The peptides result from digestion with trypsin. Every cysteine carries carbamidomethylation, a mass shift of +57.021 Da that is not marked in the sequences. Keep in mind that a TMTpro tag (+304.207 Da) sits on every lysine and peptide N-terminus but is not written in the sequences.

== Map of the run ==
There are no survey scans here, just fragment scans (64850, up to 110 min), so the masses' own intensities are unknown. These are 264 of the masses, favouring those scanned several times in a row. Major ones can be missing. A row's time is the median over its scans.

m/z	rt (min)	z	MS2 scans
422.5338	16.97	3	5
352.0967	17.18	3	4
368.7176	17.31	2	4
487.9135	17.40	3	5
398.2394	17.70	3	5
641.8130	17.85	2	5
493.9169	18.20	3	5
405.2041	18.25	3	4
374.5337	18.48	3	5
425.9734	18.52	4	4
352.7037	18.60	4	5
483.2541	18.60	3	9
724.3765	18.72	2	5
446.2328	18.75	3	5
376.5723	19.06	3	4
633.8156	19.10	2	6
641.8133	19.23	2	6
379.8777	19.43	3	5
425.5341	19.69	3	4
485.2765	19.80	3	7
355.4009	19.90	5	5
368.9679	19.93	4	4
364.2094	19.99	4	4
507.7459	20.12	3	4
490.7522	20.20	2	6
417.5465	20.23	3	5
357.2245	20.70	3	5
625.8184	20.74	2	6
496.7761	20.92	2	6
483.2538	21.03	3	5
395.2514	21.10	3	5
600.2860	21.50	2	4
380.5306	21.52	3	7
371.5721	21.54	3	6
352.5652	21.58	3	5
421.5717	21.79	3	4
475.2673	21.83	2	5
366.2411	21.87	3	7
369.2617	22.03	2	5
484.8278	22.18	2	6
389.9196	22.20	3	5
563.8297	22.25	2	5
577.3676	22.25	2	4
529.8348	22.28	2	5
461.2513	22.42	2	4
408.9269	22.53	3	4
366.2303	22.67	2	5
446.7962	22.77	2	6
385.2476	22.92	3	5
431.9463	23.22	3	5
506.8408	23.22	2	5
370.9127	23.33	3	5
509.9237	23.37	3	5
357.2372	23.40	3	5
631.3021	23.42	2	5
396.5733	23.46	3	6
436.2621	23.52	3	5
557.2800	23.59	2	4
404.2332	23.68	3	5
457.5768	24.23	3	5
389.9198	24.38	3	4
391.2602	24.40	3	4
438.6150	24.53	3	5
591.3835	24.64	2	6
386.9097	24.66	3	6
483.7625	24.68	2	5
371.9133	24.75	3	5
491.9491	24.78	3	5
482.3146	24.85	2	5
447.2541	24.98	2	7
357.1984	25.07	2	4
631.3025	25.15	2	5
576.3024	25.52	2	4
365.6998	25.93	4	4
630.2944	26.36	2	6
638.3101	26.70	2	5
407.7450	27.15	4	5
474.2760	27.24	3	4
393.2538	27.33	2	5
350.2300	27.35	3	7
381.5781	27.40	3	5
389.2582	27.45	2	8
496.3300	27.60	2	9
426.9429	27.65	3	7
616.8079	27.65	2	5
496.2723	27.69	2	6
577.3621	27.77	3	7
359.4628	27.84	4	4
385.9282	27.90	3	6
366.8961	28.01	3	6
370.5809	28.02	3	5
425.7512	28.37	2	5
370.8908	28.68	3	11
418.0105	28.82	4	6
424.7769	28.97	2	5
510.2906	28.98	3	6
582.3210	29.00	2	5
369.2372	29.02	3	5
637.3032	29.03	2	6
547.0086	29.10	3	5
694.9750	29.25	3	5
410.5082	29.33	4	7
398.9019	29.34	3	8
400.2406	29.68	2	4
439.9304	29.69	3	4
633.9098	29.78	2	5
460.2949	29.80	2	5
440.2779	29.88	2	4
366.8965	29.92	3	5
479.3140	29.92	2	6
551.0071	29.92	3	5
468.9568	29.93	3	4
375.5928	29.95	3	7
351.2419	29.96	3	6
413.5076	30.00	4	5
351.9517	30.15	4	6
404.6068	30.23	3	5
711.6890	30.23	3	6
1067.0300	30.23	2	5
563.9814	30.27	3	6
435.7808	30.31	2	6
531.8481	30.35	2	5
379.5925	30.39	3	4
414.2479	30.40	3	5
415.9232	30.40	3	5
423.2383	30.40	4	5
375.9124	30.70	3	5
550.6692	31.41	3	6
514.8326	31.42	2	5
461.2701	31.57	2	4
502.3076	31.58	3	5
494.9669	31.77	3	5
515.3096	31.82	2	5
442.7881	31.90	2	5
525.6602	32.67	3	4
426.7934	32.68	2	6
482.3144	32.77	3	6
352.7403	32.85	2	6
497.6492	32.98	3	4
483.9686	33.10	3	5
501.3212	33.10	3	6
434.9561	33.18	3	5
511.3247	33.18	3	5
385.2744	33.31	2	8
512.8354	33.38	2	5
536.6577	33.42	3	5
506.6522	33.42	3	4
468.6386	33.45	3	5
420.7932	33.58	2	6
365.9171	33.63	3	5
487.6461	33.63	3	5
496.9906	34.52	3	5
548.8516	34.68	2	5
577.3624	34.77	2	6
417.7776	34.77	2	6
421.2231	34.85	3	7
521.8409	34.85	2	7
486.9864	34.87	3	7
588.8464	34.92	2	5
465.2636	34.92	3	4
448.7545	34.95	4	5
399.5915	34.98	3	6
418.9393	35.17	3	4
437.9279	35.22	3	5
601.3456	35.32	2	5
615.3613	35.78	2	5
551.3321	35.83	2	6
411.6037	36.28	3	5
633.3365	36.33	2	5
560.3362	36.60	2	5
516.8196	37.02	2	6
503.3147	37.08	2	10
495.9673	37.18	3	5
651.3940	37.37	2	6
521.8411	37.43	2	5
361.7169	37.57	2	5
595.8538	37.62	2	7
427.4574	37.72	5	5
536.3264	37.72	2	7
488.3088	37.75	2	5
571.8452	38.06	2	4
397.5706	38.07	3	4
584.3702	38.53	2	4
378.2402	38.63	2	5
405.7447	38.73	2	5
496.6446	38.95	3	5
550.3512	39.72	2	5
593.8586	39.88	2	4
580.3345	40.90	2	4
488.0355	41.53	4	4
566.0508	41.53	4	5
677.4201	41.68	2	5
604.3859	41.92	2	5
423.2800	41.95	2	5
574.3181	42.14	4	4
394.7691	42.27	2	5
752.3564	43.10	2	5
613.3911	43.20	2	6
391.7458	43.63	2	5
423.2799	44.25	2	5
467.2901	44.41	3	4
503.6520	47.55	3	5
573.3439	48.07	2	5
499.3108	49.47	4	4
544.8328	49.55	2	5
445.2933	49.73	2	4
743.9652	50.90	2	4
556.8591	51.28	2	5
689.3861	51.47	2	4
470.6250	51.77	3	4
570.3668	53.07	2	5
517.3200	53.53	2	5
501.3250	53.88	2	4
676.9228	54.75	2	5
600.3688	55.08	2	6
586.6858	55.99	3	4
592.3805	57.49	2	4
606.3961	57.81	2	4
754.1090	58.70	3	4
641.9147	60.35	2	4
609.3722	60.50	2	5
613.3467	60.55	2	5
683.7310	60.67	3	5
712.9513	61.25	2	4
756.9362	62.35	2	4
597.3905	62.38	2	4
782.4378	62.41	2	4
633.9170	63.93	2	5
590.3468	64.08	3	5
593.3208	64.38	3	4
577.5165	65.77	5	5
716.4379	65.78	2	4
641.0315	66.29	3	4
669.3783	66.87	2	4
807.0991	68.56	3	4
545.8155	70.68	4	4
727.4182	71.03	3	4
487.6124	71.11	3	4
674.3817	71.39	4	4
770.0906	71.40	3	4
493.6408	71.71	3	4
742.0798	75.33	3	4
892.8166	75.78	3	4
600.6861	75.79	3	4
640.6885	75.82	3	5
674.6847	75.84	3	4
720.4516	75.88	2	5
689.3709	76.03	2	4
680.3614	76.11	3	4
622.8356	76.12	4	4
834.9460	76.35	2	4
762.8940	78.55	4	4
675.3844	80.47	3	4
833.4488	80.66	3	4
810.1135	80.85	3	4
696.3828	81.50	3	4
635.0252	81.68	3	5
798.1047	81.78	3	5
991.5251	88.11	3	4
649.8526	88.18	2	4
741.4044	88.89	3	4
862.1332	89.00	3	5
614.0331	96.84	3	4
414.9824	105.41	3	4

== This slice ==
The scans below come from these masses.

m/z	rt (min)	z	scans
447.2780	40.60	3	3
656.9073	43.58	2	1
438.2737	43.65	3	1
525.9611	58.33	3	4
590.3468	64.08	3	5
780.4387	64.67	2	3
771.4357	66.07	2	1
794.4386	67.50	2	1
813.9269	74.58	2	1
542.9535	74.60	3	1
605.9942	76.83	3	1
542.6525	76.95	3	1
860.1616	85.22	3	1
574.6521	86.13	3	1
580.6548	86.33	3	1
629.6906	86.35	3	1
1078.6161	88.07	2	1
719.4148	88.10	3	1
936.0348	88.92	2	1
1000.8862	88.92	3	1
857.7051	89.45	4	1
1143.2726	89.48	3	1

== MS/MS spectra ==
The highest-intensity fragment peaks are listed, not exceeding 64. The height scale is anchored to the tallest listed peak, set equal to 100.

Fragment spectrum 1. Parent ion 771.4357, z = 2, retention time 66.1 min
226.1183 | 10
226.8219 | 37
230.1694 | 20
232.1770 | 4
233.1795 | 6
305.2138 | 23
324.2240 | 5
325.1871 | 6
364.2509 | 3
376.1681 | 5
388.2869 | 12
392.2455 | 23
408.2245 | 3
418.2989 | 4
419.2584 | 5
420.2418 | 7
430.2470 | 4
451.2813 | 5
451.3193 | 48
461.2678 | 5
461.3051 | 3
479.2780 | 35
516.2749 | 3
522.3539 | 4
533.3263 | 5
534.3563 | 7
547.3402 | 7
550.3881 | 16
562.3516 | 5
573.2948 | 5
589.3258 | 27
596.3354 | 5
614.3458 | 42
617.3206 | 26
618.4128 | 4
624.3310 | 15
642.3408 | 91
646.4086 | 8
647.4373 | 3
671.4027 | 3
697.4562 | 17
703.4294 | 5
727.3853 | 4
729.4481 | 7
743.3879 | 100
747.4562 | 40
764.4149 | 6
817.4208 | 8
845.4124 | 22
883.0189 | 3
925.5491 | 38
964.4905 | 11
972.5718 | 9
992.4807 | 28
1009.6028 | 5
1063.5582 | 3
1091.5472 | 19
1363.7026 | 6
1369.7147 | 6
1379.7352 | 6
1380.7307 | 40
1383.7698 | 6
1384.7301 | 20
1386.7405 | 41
Explained peaks:
- y(1) +K, 451.32
- y(2) +V, 550.39
- y(3) +F, 697.46
- y(5) +PM, 925.55
- b(1) +D, 420.24
- b(3) +NT[-18.0106], 617.32
- b(5) +PM, 845.41
- b(6) +F, 992.48
- b(7) +V, 1091.55
- b(2)-H2O, 516.27
- a(1), 392.25
- a(3), 589.33
- a(5), 817.42
- a(6), 964.49
- a(7), 1063.56
- int(PMF), 376.17
- whole tag, 305.21
Call: DNT[-18.0106]PMFVK
Chance of being right: 0.70
Lower-ranked matches: D[-18.0106]NTPMFVK [0.10]
The fragments leave the site open.

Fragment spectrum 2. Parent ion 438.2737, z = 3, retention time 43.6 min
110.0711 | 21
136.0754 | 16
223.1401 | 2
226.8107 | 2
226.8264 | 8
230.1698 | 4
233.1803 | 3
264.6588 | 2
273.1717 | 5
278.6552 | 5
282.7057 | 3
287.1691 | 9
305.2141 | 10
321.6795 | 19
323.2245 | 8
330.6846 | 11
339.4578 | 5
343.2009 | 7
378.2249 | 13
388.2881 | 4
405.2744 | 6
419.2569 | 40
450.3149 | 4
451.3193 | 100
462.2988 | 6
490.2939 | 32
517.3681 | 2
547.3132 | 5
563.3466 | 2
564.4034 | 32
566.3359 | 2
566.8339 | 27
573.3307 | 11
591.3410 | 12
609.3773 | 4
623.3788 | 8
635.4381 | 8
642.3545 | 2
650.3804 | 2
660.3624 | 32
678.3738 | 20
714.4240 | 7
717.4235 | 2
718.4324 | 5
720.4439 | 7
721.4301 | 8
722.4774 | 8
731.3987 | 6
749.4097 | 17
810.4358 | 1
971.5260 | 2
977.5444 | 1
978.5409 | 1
Explained peaks:
- y(1) +K, 451.32
- y(2) +I, 564.40
- y(2)^2, 282.71
- y(3) +A, 635.44
- y(4) +S, 722.48
- b(1) +N, 419.26
- b(2) +A, 490.29
- b(3) +T, 591.34
- b(4) +S, 678.37
- b(5) +A, 749.41
- b(3)-H2O, 573.33
- b(4)-H2O, 660.36
- b(5)-H2O, 731.40
- a(2), 462.30
- a(3), 563.35
- a(4), 650.38
- whole tag, 305.21
Call: NATSAIK
Chance of being right: 0.99
Lower-ranked matches: none found

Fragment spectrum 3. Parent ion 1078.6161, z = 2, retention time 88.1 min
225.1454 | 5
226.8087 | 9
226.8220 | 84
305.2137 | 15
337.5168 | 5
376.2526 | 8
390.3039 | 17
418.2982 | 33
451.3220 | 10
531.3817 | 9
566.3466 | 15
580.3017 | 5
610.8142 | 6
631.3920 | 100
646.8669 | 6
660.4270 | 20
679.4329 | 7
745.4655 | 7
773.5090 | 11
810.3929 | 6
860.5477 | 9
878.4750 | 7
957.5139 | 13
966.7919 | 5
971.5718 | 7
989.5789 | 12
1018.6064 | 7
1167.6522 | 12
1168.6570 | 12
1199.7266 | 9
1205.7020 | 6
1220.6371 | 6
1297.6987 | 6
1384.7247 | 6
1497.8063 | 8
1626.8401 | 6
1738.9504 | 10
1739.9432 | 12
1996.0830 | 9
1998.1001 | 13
Explained peaks:
- y(5), 631.39
- y(8) +PND, 957.51
- y(10) +PI, 1167.65
- y(15), 1738.95
- b(1) +I, 418.30
- b(2) +I, 531.38
- b(3) +E, 660.43
- b(4) +L, 773.51
- b(5) +S, 860.55
- b(6) +E, 989.58
- b(8) +PI, 1199.73
- b(6)-H2O, 971.57
- a(1), 390.30
- whole tag, 305.21
- y(10) iso1, 1168.66
- y(15) iso1, 1739.94
Call: IIELSEPIPNDPIVFR
Chance of being right: 0.99
Lower-ranked matches: none found

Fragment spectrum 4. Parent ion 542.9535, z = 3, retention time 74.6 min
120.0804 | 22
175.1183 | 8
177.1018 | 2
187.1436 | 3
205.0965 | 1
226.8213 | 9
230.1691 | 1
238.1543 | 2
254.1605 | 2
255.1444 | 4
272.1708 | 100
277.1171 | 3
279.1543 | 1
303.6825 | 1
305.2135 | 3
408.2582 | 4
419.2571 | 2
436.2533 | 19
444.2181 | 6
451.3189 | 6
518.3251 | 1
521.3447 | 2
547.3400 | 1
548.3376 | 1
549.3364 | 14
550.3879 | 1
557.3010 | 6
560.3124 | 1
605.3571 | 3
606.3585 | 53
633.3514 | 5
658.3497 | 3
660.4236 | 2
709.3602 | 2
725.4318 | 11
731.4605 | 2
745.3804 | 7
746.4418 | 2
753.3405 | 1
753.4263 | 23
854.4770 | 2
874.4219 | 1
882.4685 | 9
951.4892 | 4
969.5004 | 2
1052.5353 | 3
Explained peaks:
- y(1) +R, 175.12
- y(2) +P, 272.17
- y(4) +GD, 444.22
- y(5) +I, 557.30
- y(5)^2, 279.15
- y(6) +T, 658.35
- y(7) +S, 745.38
- y(8) +E, 874.42
- b(1) +M, 436.25
- b(2) +L, 549.34
- b(3) +G, 606.36
- b(4) +F, 753.43
- b(5) +E, 882.47
- b(6) +S, 969.50
- y(2)-H2O, 254.16
- y(2)-NH3, 255.14
- b(6)-H2O, 951.49
- b(7)-H2O, 1052.54
- a(1), 408.26
- a(2), 521.34
- a(4), 725.43
- a(5), 854.48
- int(GF-CO), 177.10
- int(GF), 205.10
- int(FE), 277.12
- imm. F, 120.08
- whole tag, 305.21
Call: MLGFESTIGDPR
Chance of being right: 0.99
Lower-ranked matches: none found

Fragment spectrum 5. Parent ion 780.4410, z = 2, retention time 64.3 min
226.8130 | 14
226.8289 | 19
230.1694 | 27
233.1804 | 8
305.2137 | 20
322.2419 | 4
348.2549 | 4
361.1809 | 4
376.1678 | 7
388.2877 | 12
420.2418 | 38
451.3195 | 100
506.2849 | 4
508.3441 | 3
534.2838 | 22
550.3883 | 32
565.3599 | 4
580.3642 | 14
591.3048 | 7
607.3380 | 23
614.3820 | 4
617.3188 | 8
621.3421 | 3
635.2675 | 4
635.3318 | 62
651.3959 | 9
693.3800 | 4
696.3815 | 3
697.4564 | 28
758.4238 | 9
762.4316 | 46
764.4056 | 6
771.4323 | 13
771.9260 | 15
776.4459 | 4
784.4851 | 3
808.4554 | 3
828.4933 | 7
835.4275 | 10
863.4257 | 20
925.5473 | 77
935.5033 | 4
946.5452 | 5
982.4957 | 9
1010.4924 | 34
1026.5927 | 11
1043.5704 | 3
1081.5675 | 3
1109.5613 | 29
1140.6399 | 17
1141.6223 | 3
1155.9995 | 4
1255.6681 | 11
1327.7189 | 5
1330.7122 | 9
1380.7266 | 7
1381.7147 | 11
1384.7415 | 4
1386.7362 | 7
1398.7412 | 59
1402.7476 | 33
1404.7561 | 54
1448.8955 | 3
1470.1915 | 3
Explained peaks:
- y(1) +K, 451.32
- y(2) +V, 550.39
- y(3) +F, 697.46
- y(4) +M, 828.49
- y(5) +P, 925.55
- y(6) +T, 1026.59
- y(7) +N, 1140.64
- b(1) +D, 420.24
- b(2) +N, 534.28
- b(3) +T, 635.33
- b(5) +PM, 863.43
- b(6) +F, 1010.49
- b(7) +V, 1109.56
- b(3)-H2O, 617.32
- a(2), 506.28
- a(3), 607.34
- a(5), 835.43
- a(6), 982.50
- a(7), 1081.57
- precursor-H2O^2, 771.43
- precursor-NH3^2, 771.93
- int(PMF), 376.17
- whole tag, 305.21
Call: DNTPMFVK
Chance of being right: 0.99
Lower-ranked matches: none found

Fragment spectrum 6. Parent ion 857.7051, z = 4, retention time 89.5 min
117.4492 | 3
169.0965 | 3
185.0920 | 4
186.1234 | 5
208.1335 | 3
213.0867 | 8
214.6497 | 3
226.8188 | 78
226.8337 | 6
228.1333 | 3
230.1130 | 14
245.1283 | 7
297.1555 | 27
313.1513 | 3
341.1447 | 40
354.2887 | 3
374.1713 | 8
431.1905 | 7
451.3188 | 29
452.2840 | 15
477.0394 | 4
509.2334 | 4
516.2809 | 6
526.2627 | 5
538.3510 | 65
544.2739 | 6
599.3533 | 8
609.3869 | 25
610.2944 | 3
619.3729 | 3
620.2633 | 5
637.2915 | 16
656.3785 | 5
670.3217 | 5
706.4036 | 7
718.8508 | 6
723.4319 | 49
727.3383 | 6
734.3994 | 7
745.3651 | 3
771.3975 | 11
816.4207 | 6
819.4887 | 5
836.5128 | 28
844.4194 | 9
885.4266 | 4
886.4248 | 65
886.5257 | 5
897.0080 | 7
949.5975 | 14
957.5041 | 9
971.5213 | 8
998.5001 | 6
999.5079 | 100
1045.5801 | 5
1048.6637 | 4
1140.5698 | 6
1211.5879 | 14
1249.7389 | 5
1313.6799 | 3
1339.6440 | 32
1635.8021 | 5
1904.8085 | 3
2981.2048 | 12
Explained peaks:
- y(1) +K, 451.32
- y(2) +S, 538.35
- y(3) +A, 609.39
- y(4) +N, 723.43
- y(5) +I, 836.51
- y(6) +I, 949.60
- y(7) +V, 1048.66
- y(10) +GSG, 1249.74
- y(15)^2, 897.01
- b(1) +F, 452.28
- b(2) +F, 599.35
- b(4) +GD, 771.40
- b(5) +D, 886.42
- b(6) +L, 999.51
- b(8) +PD, 1211.59
- b(9) +Q, 1339.64
- b(12) +PAQ, 1635.80
- y(4)-NH3, 706.40
- y(5)-NH3, 819.49
- int(PA), 169.10
- int(PD-CO), 185.09
- int(PD), 213.09
- int(IN), 228.13
- int(PF), 245.13
- int(QPA), 297.16
- int(PDQ), 341.14
- int(PFE), 374.17
- int(PFEG), 431.19
- int(PDQPA), 509.23
- int(PFEGL), 544.27
- int(PDQPAQ), 637.29
- int(PAQPFE), 670.32
Call: FFGDDLPDQPAQPFEGLGSGVIINASK
Chance of being right: 0.99
Lower-ranked matches: none found

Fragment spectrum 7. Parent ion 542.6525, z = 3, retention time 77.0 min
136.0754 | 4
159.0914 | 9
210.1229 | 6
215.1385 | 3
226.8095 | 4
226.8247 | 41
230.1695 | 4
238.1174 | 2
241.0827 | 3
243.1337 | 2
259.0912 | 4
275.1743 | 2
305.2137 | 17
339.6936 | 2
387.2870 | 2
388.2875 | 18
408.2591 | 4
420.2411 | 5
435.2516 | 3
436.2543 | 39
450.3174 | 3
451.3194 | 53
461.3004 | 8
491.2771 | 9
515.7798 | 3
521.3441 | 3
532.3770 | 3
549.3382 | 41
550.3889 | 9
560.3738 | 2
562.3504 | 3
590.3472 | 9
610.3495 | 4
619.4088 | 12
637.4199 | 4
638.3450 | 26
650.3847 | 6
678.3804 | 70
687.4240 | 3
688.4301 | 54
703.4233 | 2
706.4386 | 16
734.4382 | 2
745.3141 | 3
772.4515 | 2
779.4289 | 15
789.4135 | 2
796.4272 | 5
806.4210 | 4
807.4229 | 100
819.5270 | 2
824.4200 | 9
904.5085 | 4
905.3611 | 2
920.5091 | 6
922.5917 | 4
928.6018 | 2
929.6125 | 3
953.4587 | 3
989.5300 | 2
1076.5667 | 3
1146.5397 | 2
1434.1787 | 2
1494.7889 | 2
Explained peaks:
- y(1) +K, 451.32
- y(2) +V, 550.39
- y(3) +S, 637.42
- y(4) +S[-18.0106], 706.44
- y(5) +I, 819.53
- b(1) +M, 436.25
- b(2) +L, 549.34
- b(3) +E, 678.38
- b(4) +E, 807.42
- b(5) +I, 920.51
- b(6) +S[-18.0106], 989.53
- b(7) +S, 1076.57
- y(2)-H2O, 532.38
- y(3)-H2O, 619.41
- y(4)-H2O, 688.43
- b(4)-H2O, 789.41
- a(1), 408.26
- a(2), 521.34
- a(3), 650.38
- a(4), 779.43
- int(LE-CO), 215.14
- int(EE-H2O), 241.08
- int(LE), 243.13
- int(EE), 259.09
- whole tag, 305.21
Call: MLEEIS[-18.0106]SVK
Chance of being right: 0.50
Lower-ranked matches: MLEEISS[-18.0106]VK [0.40]
The fragments leave the site open.

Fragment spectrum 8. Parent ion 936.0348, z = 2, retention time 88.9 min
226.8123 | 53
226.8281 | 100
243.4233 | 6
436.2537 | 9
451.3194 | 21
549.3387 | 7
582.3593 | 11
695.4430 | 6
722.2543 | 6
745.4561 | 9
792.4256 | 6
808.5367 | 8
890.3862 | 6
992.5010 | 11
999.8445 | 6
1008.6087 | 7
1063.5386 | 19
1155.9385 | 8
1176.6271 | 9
Explained peaks:
- y(1) +K, 451.32
- y(2) +M, 582.36
- y(3) +L, 695.44
- y(6) +EAL, 1008.61
- b(1) +M, 436.25
- b(2) +I, 549.34
- b(4) +NE, 792.43
- b(6) +AE, 992.50
- b(7) +A, 1063.54
- b(8) +L, 1176.63
Call: MINEAEALLMK
Chance of being right: 0.99
Lower-ranked matches: none found

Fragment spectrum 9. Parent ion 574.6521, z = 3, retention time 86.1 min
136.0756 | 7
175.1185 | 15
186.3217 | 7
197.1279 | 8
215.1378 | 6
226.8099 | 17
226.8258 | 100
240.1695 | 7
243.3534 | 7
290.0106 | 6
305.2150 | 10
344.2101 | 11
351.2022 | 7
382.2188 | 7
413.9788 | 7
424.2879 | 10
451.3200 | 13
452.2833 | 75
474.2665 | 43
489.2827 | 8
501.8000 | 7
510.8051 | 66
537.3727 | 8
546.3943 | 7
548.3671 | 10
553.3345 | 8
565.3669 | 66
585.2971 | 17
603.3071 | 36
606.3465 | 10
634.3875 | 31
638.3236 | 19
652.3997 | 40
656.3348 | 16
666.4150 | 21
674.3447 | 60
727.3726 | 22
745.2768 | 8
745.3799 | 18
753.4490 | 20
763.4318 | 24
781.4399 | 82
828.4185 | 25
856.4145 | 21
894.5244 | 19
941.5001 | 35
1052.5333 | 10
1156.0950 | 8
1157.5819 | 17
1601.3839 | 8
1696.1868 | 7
Explained peaks:
- y(1) +R, 175.12
- y(4) +GLE, 474.27
- y(5) +E, 603.31
- y(6) +A, 674.34
- y(7) +A, 745.38
- y(8) +T[-18.0106], 828.42
- y(9) +L, 941.50
- y(11) +SE, 1157.58
- b(1) +F, 452.28
- b(2) +L, 565.37
- b(3) +S, 652.40
- b(4) +E, 781.44
- b(5) +L, 894.52
- y(5)-H2O, 585.30
- y(6)-H2O, 656.33
- y(7)-H2O, 727.37
- y(10)-H2O, 1052.53
- b(3)-H2O, 634.39
- b(4)-H2O, 763.43
- a(1), 424.29
- a(2), 537.37
- a(4), 753.45
- int(LT[-18.0106]), 197.13
- whole tag, 305.22
Call: FLSELT[-18.0106]AAEGLER
Chance of being right: 0.90
Lower-ranked matches: none found

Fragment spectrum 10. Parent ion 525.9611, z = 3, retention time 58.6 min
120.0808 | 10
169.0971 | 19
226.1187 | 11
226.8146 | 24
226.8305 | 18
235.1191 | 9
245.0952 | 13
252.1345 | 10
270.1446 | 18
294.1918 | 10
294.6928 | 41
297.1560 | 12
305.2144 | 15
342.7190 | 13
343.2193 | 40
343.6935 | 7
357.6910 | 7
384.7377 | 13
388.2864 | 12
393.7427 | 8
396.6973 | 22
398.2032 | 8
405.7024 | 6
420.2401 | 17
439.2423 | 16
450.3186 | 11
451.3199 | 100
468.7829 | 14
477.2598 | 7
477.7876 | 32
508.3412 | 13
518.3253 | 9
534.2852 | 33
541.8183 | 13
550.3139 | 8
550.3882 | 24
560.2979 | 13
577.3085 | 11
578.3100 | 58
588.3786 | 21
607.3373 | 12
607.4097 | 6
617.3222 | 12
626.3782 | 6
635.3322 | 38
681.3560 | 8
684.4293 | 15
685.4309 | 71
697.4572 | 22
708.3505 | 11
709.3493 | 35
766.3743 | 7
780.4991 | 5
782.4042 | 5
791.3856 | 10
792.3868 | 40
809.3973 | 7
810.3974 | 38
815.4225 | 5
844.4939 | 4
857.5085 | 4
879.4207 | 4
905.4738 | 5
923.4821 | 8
Against scan 5, the neutral mass is about 15.99 Da heavier. The peaks in common include scan 5's b(1), b(2), b(3), y(1), y(2) and y(3). Shifted by that mass: scan 5's b(5) to 879.42, y(4) to 844.49.
Explained peaks:
- y(1) +K, 451.32
- y(2) +V, 550.39
- y(3) +F, 697.46
- y(4) +M[+15.9949], 844.49
- b(1) +D, 420.24
- b(2) +N, 534.29
- b(3) +T, 635.33
- b(5) +PM[+15.9949], 879.42
- y(4)-CH4SO, 780.50
- b(3)-H2O, 617.32
- b(5)-CH4SO, 815.42
- a(3), 607.34
- imm. F, 120.08
- whole tag, 305.21
Call: DNTPM[+15.9949]FVK
Chance of being right: 0.99
Lower-ranked matches: none found
Further peaks fit a co-eluting peptide: DGTMTLVGAPATPHK/4 at m/z 526.80, with b(2) 477.26, b(3) 578.31, y(2) 588.38, y(3) 685.43, b(4) 709.35, b(5) 810.40, b(6) 923.48

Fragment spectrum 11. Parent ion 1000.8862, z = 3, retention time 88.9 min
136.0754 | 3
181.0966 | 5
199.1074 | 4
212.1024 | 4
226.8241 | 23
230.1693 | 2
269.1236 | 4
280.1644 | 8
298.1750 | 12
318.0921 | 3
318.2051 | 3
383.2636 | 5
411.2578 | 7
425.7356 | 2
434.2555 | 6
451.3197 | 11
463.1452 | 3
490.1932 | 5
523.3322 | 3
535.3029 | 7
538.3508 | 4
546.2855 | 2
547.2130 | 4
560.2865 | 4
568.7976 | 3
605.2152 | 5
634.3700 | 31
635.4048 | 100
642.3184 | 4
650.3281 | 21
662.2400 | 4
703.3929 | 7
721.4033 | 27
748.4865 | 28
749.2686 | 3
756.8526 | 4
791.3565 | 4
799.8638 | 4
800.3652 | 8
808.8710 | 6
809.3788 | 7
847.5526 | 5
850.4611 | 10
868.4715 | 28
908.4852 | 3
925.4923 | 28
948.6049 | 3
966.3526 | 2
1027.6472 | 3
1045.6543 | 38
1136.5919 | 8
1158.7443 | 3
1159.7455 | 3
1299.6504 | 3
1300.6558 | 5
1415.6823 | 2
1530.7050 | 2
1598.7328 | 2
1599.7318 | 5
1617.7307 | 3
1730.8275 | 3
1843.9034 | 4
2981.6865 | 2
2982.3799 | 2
Explained peaks:
- y(1) +K, 451.32
- y(2) +S, 538.35
- y(3) +P, 635.40
- y(3)^2, 318.21
- y(4) +L, 748.49
- y(5) +V, 847.55
- y(6) +T, 948.60
- y(7) +P, 1045.65
- y(7)^2, 523.33
- y(8) +I, 1158.74
- b(1) +E, 434.26
- b(2) +T, 535.30
- b(3) +V, 634.37
- b(4) +S, 721.40
- b(5) +F, 868.47
- b(6) +G, 925.49
- b(8) +PN, 1136.59
- b(9) +Y, 1299.65
- y(7)-H2O, 1027.65
- b(4)-H2O, 703.39
- b(5)-H2O, 850.46
- b(12)-H2O, 1598.73
- int(PT-H2O), 181.10
- int(PT), 199.11
- int(PN), 212.10
- int(GPN), 269.12
- int(PTV-H2O), 280.16
- int(PTV), 298.18
- int(DDS), 318.09
- int(IPTV), 411.26
- int(PNYD), 490.19
- int(PNYDD), 605.22
- imm. Y, 136.08
- y(8) iso1, 1159.75
Call: ETVSFGPNYDDSLLIPTVLPSK
Chance of being right: 0.99
Lower-ranked matches: none found

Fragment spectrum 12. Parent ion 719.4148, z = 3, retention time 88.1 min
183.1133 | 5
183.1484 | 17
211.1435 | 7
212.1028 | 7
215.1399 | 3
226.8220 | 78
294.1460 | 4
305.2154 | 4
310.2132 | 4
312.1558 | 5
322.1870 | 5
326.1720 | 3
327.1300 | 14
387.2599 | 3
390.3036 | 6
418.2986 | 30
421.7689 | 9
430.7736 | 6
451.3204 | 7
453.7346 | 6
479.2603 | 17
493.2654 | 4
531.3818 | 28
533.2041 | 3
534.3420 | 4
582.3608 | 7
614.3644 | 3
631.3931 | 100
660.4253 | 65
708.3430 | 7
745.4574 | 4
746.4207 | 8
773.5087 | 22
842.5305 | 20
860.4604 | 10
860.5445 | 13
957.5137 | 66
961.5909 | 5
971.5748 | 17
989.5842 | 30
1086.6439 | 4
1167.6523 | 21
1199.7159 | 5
The same neutral mass as scan 3, at another charge and at about the same time. Shared peaks include scan 3's b(3), b(4), b(5), b(6), b(8), y(5), y(8) and y(10).
Explained peaks:
- y(2) +FR, 322.19
- y(4) +IV, 534.34
- y(5) +P, 631.39
- y(6) +D, 746.42
- y(7) +N, 860.46
- y(8) +P, 957.51
- y(8)^2, 479.26
- y(10) +PI, 1167.65
- b(1) +I, 418.30
- b(2) +I, 531.38
- b(3) +E, 660.43
- b(4) +L, 773.51
- b(5) +S, 860.54
- b(6) +E, 989.58
- b(7) +P, 1086.64
- b(8) +I, 1199.72
- y(5)-NH3, 614.36
- b(5)-H2O, 842.53
- b(6)-H2O, 971.57
- a(1), 390.30
- a(6), 961.59
- int(PI-CO), 183.15
- int(PI), 211.14
- int(PN), 212.10
- int(PIV), 310.21
- int(DPI), 326.17
- int(PND), 327.13
- whole tag, 305.22
Call: IIELSEPIPNDPIVFR
Chance of being right: 0.99
Lower-ranked matches: none found

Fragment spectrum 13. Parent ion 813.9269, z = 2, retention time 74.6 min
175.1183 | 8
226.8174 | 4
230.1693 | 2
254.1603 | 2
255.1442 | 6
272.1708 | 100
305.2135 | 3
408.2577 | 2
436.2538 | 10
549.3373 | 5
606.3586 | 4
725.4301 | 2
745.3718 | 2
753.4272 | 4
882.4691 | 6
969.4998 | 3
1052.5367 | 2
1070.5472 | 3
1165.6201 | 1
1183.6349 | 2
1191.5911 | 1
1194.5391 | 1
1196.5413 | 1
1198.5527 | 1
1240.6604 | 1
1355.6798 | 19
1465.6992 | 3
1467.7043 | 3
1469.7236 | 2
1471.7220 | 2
Same neutral mass as scan 4, at another charge and at about the same time. Recurring here: scan 4's b(1), b(2), b(3), b(4), b(5), b(6), y(1) and y(2).
Explained peaks:
- y(1) +R, 175.12
- y(2) +P, 272.17
- y(11), 1191.59
- b(1) +M, 436.25
- b(2) +L, 549.34
- b(3) +G, 606.36
- b(4) +F, 753.43
- b(5) +E, 882.47
- b(6) +S, 969.50
- b(7) +T, 1070.55
- b(8) +I, 1183.63
- b(9) +G, 1240.66
- b(10) +D, 1355.68
- y(2)-H2O, 254.16
- y(2)-NH3, 255.14
- b(7)-H2O, 1052.54
- b(8)-H2O, 1165.62
- a(1), 408.26
- a(4), 725.43
- whole tag, 305.21
Call: MLGFESTIGDPR
Chance of being right: 0.99
Lower-ranked matches: none found

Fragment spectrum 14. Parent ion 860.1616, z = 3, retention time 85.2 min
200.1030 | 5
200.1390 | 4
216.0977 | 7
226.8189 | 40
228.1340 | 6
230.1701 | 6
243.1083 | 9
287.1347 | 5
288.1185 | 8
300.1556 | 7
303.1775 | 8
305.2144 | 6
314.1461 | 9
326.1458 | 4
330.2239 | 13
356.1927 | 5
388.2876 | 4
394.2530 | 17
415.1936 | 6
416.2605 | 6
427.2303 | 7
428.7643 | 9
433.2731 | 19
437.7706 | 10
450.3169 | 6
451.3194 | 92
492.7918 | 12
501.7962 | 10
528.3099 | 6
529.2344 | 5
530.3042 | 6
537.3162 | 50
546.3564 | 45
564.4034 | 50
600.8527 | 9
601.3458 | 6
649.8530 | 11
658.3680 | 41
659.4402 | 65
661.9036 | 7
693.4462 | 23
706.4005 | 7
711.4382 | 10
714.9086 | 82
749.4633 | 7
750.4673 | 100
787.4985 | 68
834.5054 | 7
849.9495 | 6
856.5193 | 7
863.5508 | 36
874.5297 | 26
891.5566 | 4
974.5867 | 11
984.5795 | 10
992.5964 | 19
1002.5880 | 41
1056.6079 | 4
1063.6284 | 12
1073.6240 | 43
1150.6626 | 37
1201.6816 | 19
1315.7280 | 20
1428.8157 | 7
Explained peaks:
- y(1) +K, 451.32
- y(2) +L, 564.40
- y(3) +E, 693.45
- y(4) +G, 750.47
- y(5) +L, 863.55
- y(6) +E, 992.60
- y(7) +A, 1063.63
- y(8) +S, 1150.66
- b(1) +Q, 433.27
- b(2) +L, 546.36
- b(3) +L, 659.44
- b(4) +Q, 787.50
- b(5) +S, 874.53
- b(6) +Q, 1002.59
- b(7) +A, 1073.62
- b(8) +Q, 1201.68
- b(9) +N, 1315.73
- b(10) +I, 1428.82
- y(6)-H2O, 974.59
- b(5)-H2O, 856.52
- b(6)-H2O, 984.58
- b(7)-NH3, 1056.61
- int(QA), 200.10
- int(NI-CO), 200.14
- int(QS), 216.10
- int(NI), 228.13
- int(QN), 243.11
- int(SQA), 287.13
- int(SAE), 288.12
- int(ELG), 300.16
- int(AQN), 314.15
- int(QNI), 356.19
- int(QSQA), 415.19
- int(AQNI), 427.23
- whole tag, 305.21
Call: QLLQSQAQNISAELGELK
Chance of being right: 0.99
Lower-ranked matches: none found

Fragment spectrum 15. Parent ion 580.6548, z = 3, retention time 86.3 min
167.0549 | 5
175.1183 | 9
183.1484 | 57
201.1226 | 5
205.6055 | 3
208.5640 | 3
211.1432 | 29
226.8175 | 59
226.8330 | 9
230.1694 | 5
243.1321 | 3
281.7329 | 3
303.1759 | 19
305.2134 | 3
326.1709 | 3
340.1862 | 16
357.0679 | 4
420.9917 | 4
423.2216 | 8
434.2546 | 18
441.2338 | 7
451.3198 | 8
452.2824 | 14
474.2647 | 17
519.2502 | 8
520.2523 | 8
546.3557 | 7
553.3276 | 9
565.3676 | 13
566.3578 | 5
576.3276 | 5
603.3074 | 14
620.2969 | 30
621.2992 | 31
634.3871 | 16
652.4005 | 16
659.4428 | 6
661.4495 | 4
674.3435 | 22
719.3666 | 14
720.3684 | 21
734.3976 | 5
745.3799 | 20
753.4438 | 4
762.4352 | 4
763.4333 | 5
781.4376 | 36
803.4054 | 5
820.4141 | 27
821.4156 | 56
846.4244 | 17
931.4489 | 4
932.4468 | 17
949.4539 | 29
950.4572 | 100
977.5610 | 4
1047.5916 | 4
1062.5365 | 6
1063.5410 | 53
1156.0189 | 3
Compared with scan 9, the neutral mass is about 18.01 Da heavier. Recurring here: scan 9's b(2), b(3), b(4), y(1), y(4), y(5), y(6) and y(7). Shifted by that mass: that scan's y(8) to 846.42.
Explained peaks:
- y(1) +R, 175.12
- y(4) +GLE, 474.26
- y(5) +E, 603.31
- y(6) +A, 674.34
- y(7) +A, 745.38
- y(8) +T, 846.42
- b(1) +F, 452.28
- b(2) +L, 565.37
- b(3) +S, 652.40
- b(4) +E, 781.44
- b(3)-H2O, 634.39
- b(4)-H2O, 763.43
- b(6)-H2O, 977.56
- a(4), 753.44
- whole tag, 305.21
Call: FLSELTAAEGLER
Chance of being right: 0.99
Lower-ranked matches: none found

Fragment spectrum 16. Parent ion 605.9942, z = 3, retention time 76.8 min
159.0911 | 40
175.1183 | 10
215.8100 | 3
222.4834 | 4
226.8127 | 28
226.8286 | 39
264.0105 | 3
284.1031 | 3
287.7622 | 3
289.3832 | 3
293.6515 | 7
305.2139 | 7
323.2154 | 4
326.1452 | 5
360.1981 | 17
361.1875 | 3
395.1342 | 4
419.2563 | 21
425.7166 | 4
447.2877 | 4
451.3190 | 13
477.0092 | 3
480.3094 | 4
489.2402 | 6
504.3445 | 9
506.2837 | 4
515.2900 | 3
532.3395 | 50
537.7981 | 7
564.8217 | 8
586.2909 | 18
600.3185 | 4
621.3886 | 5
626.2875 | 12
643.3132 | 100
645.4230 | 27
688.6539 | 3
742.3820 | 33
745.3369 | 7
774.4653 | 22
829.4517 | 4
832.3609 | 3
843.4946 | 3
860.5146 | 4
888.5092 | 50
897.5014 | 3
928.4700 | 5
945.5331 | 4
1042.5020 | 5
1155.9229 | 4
Explained peaks:
- y(1) +R, 175.12
- y(3) +GQ, 360.20
- y(4) +E, 489.24
- y(5) +P, 586.29
- y(5)^2, 293.65
- y(6) +G, 643.31
- y(7) +V, 742.38
- y(9) +NW, 1042.50
- b(1) +N, 419.26
- b(2) +I, 532.34
- b(3) +L, 645.42
- b(4) +E, 774.47
- b(5) +N, 888.51
- y(6)-NH3, 626.29
- a(2), 504.34
- a(5), 860.51
- precursor-NH3^3, 600.32
- imm. W, 159.09
- whole tag, 305.21
Call: NILENWVGPEGQR
Chance of being right: 0.99
Lower-ranked matches: none found

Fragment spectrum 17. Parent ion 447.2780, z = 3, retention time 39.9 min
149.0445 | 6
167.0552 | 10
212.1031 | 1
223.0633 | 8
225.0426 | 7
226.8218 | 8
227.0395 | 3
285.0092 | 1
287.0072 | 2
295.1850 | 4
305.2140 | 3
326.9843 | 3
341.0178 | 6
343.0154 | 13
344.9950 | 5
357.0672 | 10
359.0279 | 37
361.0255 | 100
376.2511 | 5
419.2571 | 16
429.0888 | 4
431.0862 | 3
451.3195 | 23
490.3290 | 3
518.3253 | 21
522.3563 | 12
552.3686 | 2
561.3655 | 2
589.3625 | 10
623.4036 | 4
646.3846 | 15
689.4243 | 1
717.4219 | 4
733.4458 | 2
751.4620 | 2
Explained peaks:
- y(1) +K, 451.32
- y(2) +A, 522.36
- y(3) +T, 623.40
- y(5) +GA, 751.46
- b(1) +N, 419.26
- b(2) +V, 518.33
- b(3) +A, 589.36
- b(4) +G, 646.38
- b(5) +A, 717.42
- y(5)-H2O, 733.45
- a(2), 490.33
- a(3), 561.37
- a(5), 689.42
- whole tag, 305.21
Call: NVAGATAK
Chance of being right: 0.99
Lower-ranked matches: none found

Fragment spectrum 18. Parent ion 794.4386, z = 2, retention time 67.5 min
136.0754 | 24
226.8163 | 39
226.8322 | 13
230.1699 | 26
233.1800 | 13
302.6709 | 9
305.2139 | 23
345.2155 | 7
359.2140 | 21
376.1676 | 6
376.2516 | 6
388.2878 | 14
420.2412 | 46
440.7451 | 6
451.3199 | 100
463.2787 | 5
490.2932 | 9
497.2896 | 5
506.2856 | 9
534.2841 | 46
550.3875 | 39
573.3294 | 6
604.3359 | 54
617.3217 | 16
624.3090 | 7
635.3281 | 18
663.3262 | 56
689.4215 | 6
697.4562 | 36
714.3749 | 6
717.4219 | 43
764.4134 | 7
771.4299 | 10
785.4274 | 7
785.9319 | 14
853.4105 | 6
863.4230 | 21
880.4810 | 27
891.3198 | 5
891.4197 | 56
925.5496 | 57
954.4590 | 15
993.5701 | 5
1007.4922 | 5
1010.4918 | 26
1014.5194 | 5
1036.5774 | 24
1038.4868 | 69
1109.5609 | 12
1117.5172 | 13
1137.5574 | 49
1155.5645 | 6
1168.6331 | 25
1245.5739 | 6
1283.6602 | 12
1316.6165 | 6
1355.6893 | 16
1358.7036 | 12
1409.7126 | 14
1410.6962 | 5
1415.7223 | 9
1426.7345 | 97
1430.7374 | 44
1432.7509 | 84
Against scan 5, this peptide measures about 28.00 Da heavier. Shared peaks include that scan's b(1), b(2), y(1), y(2), y(3) and y(5). Shifted by that mass: that scan's b(3) to 663.33, b(5) to 891.42, b(6) to 1038.49, b(7) to 1137.56, y(7) to 1168.63.
Explained peaks:
- y(1) +K, 451.32
- y(2) +V, 550.39
- y(3) +F, 697.46
- y(5) +PM, 925.55
- y(5)^2, 463.28
- y(7) +NT[+27.9949], 1168.63
- b(1) +D, 420.24
- b(2) +N, 534.28
- b(3) +T[+27.9949], 663.33
- b(5) +PM, 891.42
- b(6) +F, 1038.49
- b(7) +V, 1137.56
- y(6)-H2O, 1036.58
- a(2), 506.29
- a(3), 635.33
- a(5), 863.42
- a(6), 1010.49
- a(7), 1109.56
- precursor-H2O^2, 785.43
- precursor-NH3^2, 785.93
- int(PMF), 376.17
- whole tag, 305.21
Call: DNT[+27.9949]PMFVK
Chance of being right: 0.90
Lower-ranked matches: none found

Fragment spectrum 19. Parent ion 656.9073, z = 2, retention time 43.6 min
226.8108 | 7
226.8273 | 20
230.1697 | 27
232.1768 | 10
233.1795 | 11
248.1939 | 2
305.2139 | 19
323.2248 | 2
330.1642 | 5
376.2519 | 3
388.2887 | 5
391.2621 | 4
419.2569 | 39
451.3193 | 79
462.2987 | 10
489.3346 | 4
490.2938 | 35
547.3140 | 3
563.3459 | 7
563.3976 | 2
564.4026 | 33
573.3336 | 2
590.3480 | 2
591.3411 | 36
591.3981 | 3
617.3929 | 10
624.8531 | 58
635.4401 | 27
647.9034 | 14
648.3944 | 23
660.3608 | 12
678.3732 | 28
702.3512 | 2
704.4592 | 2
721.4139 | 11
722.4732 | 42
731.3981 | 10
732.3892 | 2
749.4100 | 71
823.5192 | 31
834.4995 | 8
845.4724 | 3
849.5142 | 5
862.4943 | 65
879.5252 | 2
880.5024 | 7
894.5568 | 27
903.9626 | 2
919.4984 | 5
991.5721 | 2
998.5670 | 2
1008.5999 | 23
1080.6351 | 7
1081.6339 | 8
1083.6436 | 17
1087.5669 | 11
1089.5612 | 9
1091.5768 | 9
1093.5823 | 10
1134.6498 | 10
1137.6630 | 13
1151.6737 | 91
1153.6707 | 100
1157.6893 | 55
Same neutral mass as scan 2, in a different charge state and at about the same time. Shared peaks include that scan's b(2), b(3), b(4), b(5), y(1), y(2), y(3) and y(4).
Explained peaks:
- y(1) +K, 451.32
- y(2) +I, 564.40
- y(3) +A, 635.44
- y(4) +S, 722.47
- y(5) +T, 823.52
- y(6) +A, 894.56
- b(1) +N, 419.26
- b(2) +A, 490.29
- b(3) +T, 591.34
- b(4) +S, 678.37
- b(5) +A, 749.41
- b(6) +I, 862.49
- y(4)-H2O, 704.46
- b(3)-H2O, 573.33
- b(4)-H2O, 660.36
- b(5)-H2O, 731.40
- b(5)-NH3, 732.39
- b(6)-NH3, 845.47
- a(1), 391.26
- a(2), 462.30
- a(3), 563.35
- a(5), 721.41
- a(6), 834.50
- precursor-H2O^2, 647.90
- precursor-NH3^2, 648.39
- whole tag, 305.21
Call: NATSAIK
Chance of being right: 0.99
Lower-ranked matches: none found

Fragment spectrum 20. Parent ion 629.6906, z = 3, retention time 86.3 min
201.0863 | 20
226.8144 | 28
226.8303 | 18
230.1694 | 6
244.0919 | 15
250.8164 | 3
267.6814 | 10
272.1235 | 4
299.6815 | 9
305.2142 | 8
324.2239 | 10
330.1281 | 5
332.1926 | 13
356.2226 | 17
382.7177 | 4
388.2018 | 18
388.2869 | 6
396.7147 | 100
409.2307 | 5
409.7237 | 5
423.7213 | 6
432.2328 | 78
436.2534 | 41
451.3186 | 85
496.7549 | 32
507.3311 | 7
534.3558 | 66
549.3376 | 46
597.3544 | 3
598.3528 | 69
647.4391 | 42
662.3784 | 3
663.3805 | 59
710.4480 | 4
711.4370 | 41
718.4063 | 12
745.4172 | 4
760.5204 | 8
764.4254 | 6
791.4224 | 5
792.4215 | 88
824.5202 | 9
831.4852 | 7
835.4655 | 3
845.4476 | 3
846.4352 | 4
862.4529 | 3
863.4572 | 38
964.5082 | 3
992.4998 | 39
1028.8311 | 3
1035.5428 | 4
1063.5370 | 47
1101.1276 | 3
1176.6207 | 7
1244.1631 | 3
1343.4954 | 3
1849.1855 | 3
Compared with scan 8, this peptide measures about 15.99 Da heavier. Recurring here: that scan's b(1), b(2), b(4), b(6), b(7), b(8) and y(1). Shifted by that mass: that scan's y(2) to 598.35, y(3) to 711.44.
Explained peaks:
- y(1) +K, 451.32
- y(2) +M[+15.9949], 598.35
- y(2)^2, 299.68
- y(3) +L, 711.44
- y(3)^2, 356.22
- y(4) +L, 824.52
- b(1) +M, 436.25
- b(2) +I, 549.34
- b(3) +N, 663.38
- b(4) +E, 792.42
- b(5) +A, 863.46
- b(6) +E, 992.50
- b(7) +A, 1063.54
- b(8) +L, 1176.62
- y(2)-CH4SO, 534.36
- y(2)-CH4SO^2, 267.68
- y(3)-CH4SO, 647.44
- y(3)-CH4SO^2, 324.22
- y(4)-CH4SO, 760.52
- b(5)-H2O, 845.45
- b(5)-NH3, 846.44
- a(4), 764.43
- a(5), 835.47
- a(6), 964.51
- a(7), 1035.54
- int(EA), 201.09
- int(NE), 244.09
- int(AEA), 272.12
- int(EAE), 330.13
- whole tag, 305.21
Call: MINEAEALLM[+15.9949]K
Chance of being right: 0.99
Lower-ranked matches: none found

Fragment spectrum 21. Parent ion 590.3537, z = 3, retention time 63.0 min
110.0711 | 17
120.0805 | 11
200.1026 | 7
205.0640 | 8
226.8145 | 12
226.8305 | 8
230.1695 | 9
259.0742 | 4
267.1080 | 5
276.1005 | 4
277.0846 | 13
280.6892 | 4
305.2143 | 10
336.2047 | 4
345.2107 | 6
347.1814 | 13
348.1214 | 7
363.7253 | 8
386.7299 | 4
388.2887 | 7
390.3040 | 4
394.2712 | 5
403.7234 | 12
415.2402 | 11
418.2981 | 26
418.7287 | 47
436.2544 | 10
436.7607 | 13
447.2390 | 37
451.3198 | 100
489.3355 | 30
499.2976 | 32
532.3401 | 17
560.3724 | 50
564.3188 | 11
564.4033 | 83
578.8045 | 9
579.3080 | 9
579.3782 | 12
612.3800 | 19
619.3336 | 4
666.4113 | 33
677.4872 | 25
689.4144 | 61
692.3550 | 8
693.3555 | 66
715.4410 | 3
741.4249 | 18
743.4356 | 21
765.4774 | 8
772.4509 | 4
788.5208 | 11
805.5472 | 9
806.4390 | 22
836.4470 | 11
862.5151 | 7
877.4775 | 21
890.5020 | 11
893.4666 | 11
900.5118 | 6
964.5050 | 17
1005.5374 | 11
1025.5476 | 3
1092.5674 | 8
Explained peaks:
- y(1) +K, 451.32
- y(2) +I, 564.40
- y(3) +I, 677.49
- y(4) +Q, 805.55
- b(1) +I, 418.30
- b(2) +A, 489.34
- b(3) +A, 560.37
- b(4) +E, 689.41
- b(5) +M[+15.9949], 836.45
- b(6) +G, 893.47
- b(7) +A, 964.51
- b(8) +Q, 1092.57
- y(4)-NH3, 788.52
- b(5)-CH4SO, 772.45
- b(7)-CH4SO, 900.51
- a(1), 390.30
- int(AQ), 200.10
- int(M[+15.9949]G), 205.06
- int(EM[+15.9949]-H2O), 259.07
- int(M[+15.9949]GA), 276.10
- int(EM[+15.9949]), 277.08
- int(AEM[+15.9949]), 348.12
- whole tag, 305.21
Call: IAAEM[+15.9949]GAQIIK
Chance of being right: 0.99
Lower-ranked matches: none found

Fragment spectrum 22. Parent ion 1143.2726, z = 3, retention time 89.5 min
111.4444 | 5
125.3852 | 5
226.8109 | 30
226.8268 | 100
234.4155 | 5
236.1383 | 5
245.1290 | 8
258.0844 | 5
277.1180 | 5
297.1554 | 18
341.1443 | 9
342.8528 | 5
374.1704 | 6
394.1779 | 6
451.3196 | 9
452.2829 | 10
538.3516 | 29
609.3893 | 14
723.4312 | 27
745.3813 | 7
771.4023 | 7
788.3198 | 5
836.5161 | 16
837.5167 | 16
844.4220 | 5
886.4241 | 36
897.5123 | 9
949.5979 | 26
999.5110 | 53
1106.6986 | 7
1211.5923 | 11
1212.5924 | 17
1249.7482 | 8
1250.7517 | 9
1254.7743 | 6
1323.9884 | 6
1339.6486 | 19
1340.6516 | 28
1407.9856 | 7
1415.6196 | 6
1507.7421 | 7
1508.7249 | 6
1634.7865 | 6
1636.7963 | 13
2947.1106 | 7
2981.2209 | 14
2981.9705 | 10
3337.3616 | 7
The same neutral mass as scan 6, in a different charge state and at about the same time. Shared peaks include that scan's b(9), y(1), y(2), y(3), y(4), y(5), y(6) and y(10).
Explained peaks:
- y(1) +K, 451.32
- y(2) +S, 538.35
- y(3) +A, 609.39
- y(4) +N, 723.43
- y(5) +I, 836.52
- y(6) +I, 949.60
- y(10), 1249.75
- b(1) +F, 452.28
- b(4) +FGD, 771.40
- b(5) +D, 886.42
- b(6) +L, 999.51
- b(8) +PD, 1211.59
- b(9) +Q, 1339.65
- b(11) +PA, 1507.74
- int(PF), 245.13
- int(FE), 277.12
- int(QPA), 297.16
- int(PDQ), 341.14
- int(PFE), 374.17
- y(5) iso1, 837.52
- y(10) iso1, 1250.75
- b(9) iso1, 1340.65
Call: FFGDDLPDQPAQPFEGLGSGVIINASK
Chance of being right: 0.99
Lower-ranked matches: none found

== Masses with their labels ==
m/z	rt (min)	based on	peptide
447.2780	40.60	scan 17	NVAGATAK
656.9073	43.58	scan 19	NATSAIK
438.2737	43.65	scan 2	NATSAIK
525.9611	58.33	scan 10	DNTPM[+15.9949]FVK
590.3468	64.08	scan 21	IAAEM[+15.9949]GAQIIK
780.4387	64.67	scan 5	DNTPMFVK
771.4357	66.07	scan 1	DNT[-18.0106]PMFVK (uncertain)
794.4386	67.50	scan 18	DNT[+27.9949]PMFVK
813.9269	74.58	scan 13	MLGFESTIGDPR
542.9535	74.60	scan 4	MLGFESTIGDPR
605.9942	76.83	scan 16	NILENWVGPEGQR
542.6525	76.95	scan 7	MLEEIS[-18.0106]SVK (site uncertain)
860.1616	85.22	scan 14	QLLQSQAQNISAELGELK
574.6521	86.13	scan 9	FLSELT[-18.0106]AAEGLER
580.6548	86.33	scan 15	FLSELTAAEGLER
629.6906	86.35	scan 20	MINEAEALLM[+15.9949]K
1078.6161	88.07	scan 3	IIELSEPIPNDPIVFR
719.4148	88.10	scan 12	IIELSEPIPNDPIVFR
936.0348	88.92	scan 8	MINEAEALLMK
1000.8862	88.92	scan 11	ETVSFGPNYDDSLLIPTVLPSK
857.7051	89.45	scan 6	FFGDDLPDQPAQPFEGLGSGVIINASK
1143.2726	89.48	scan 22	FFGDDLPDQPAQPFEGLGSGVIINASK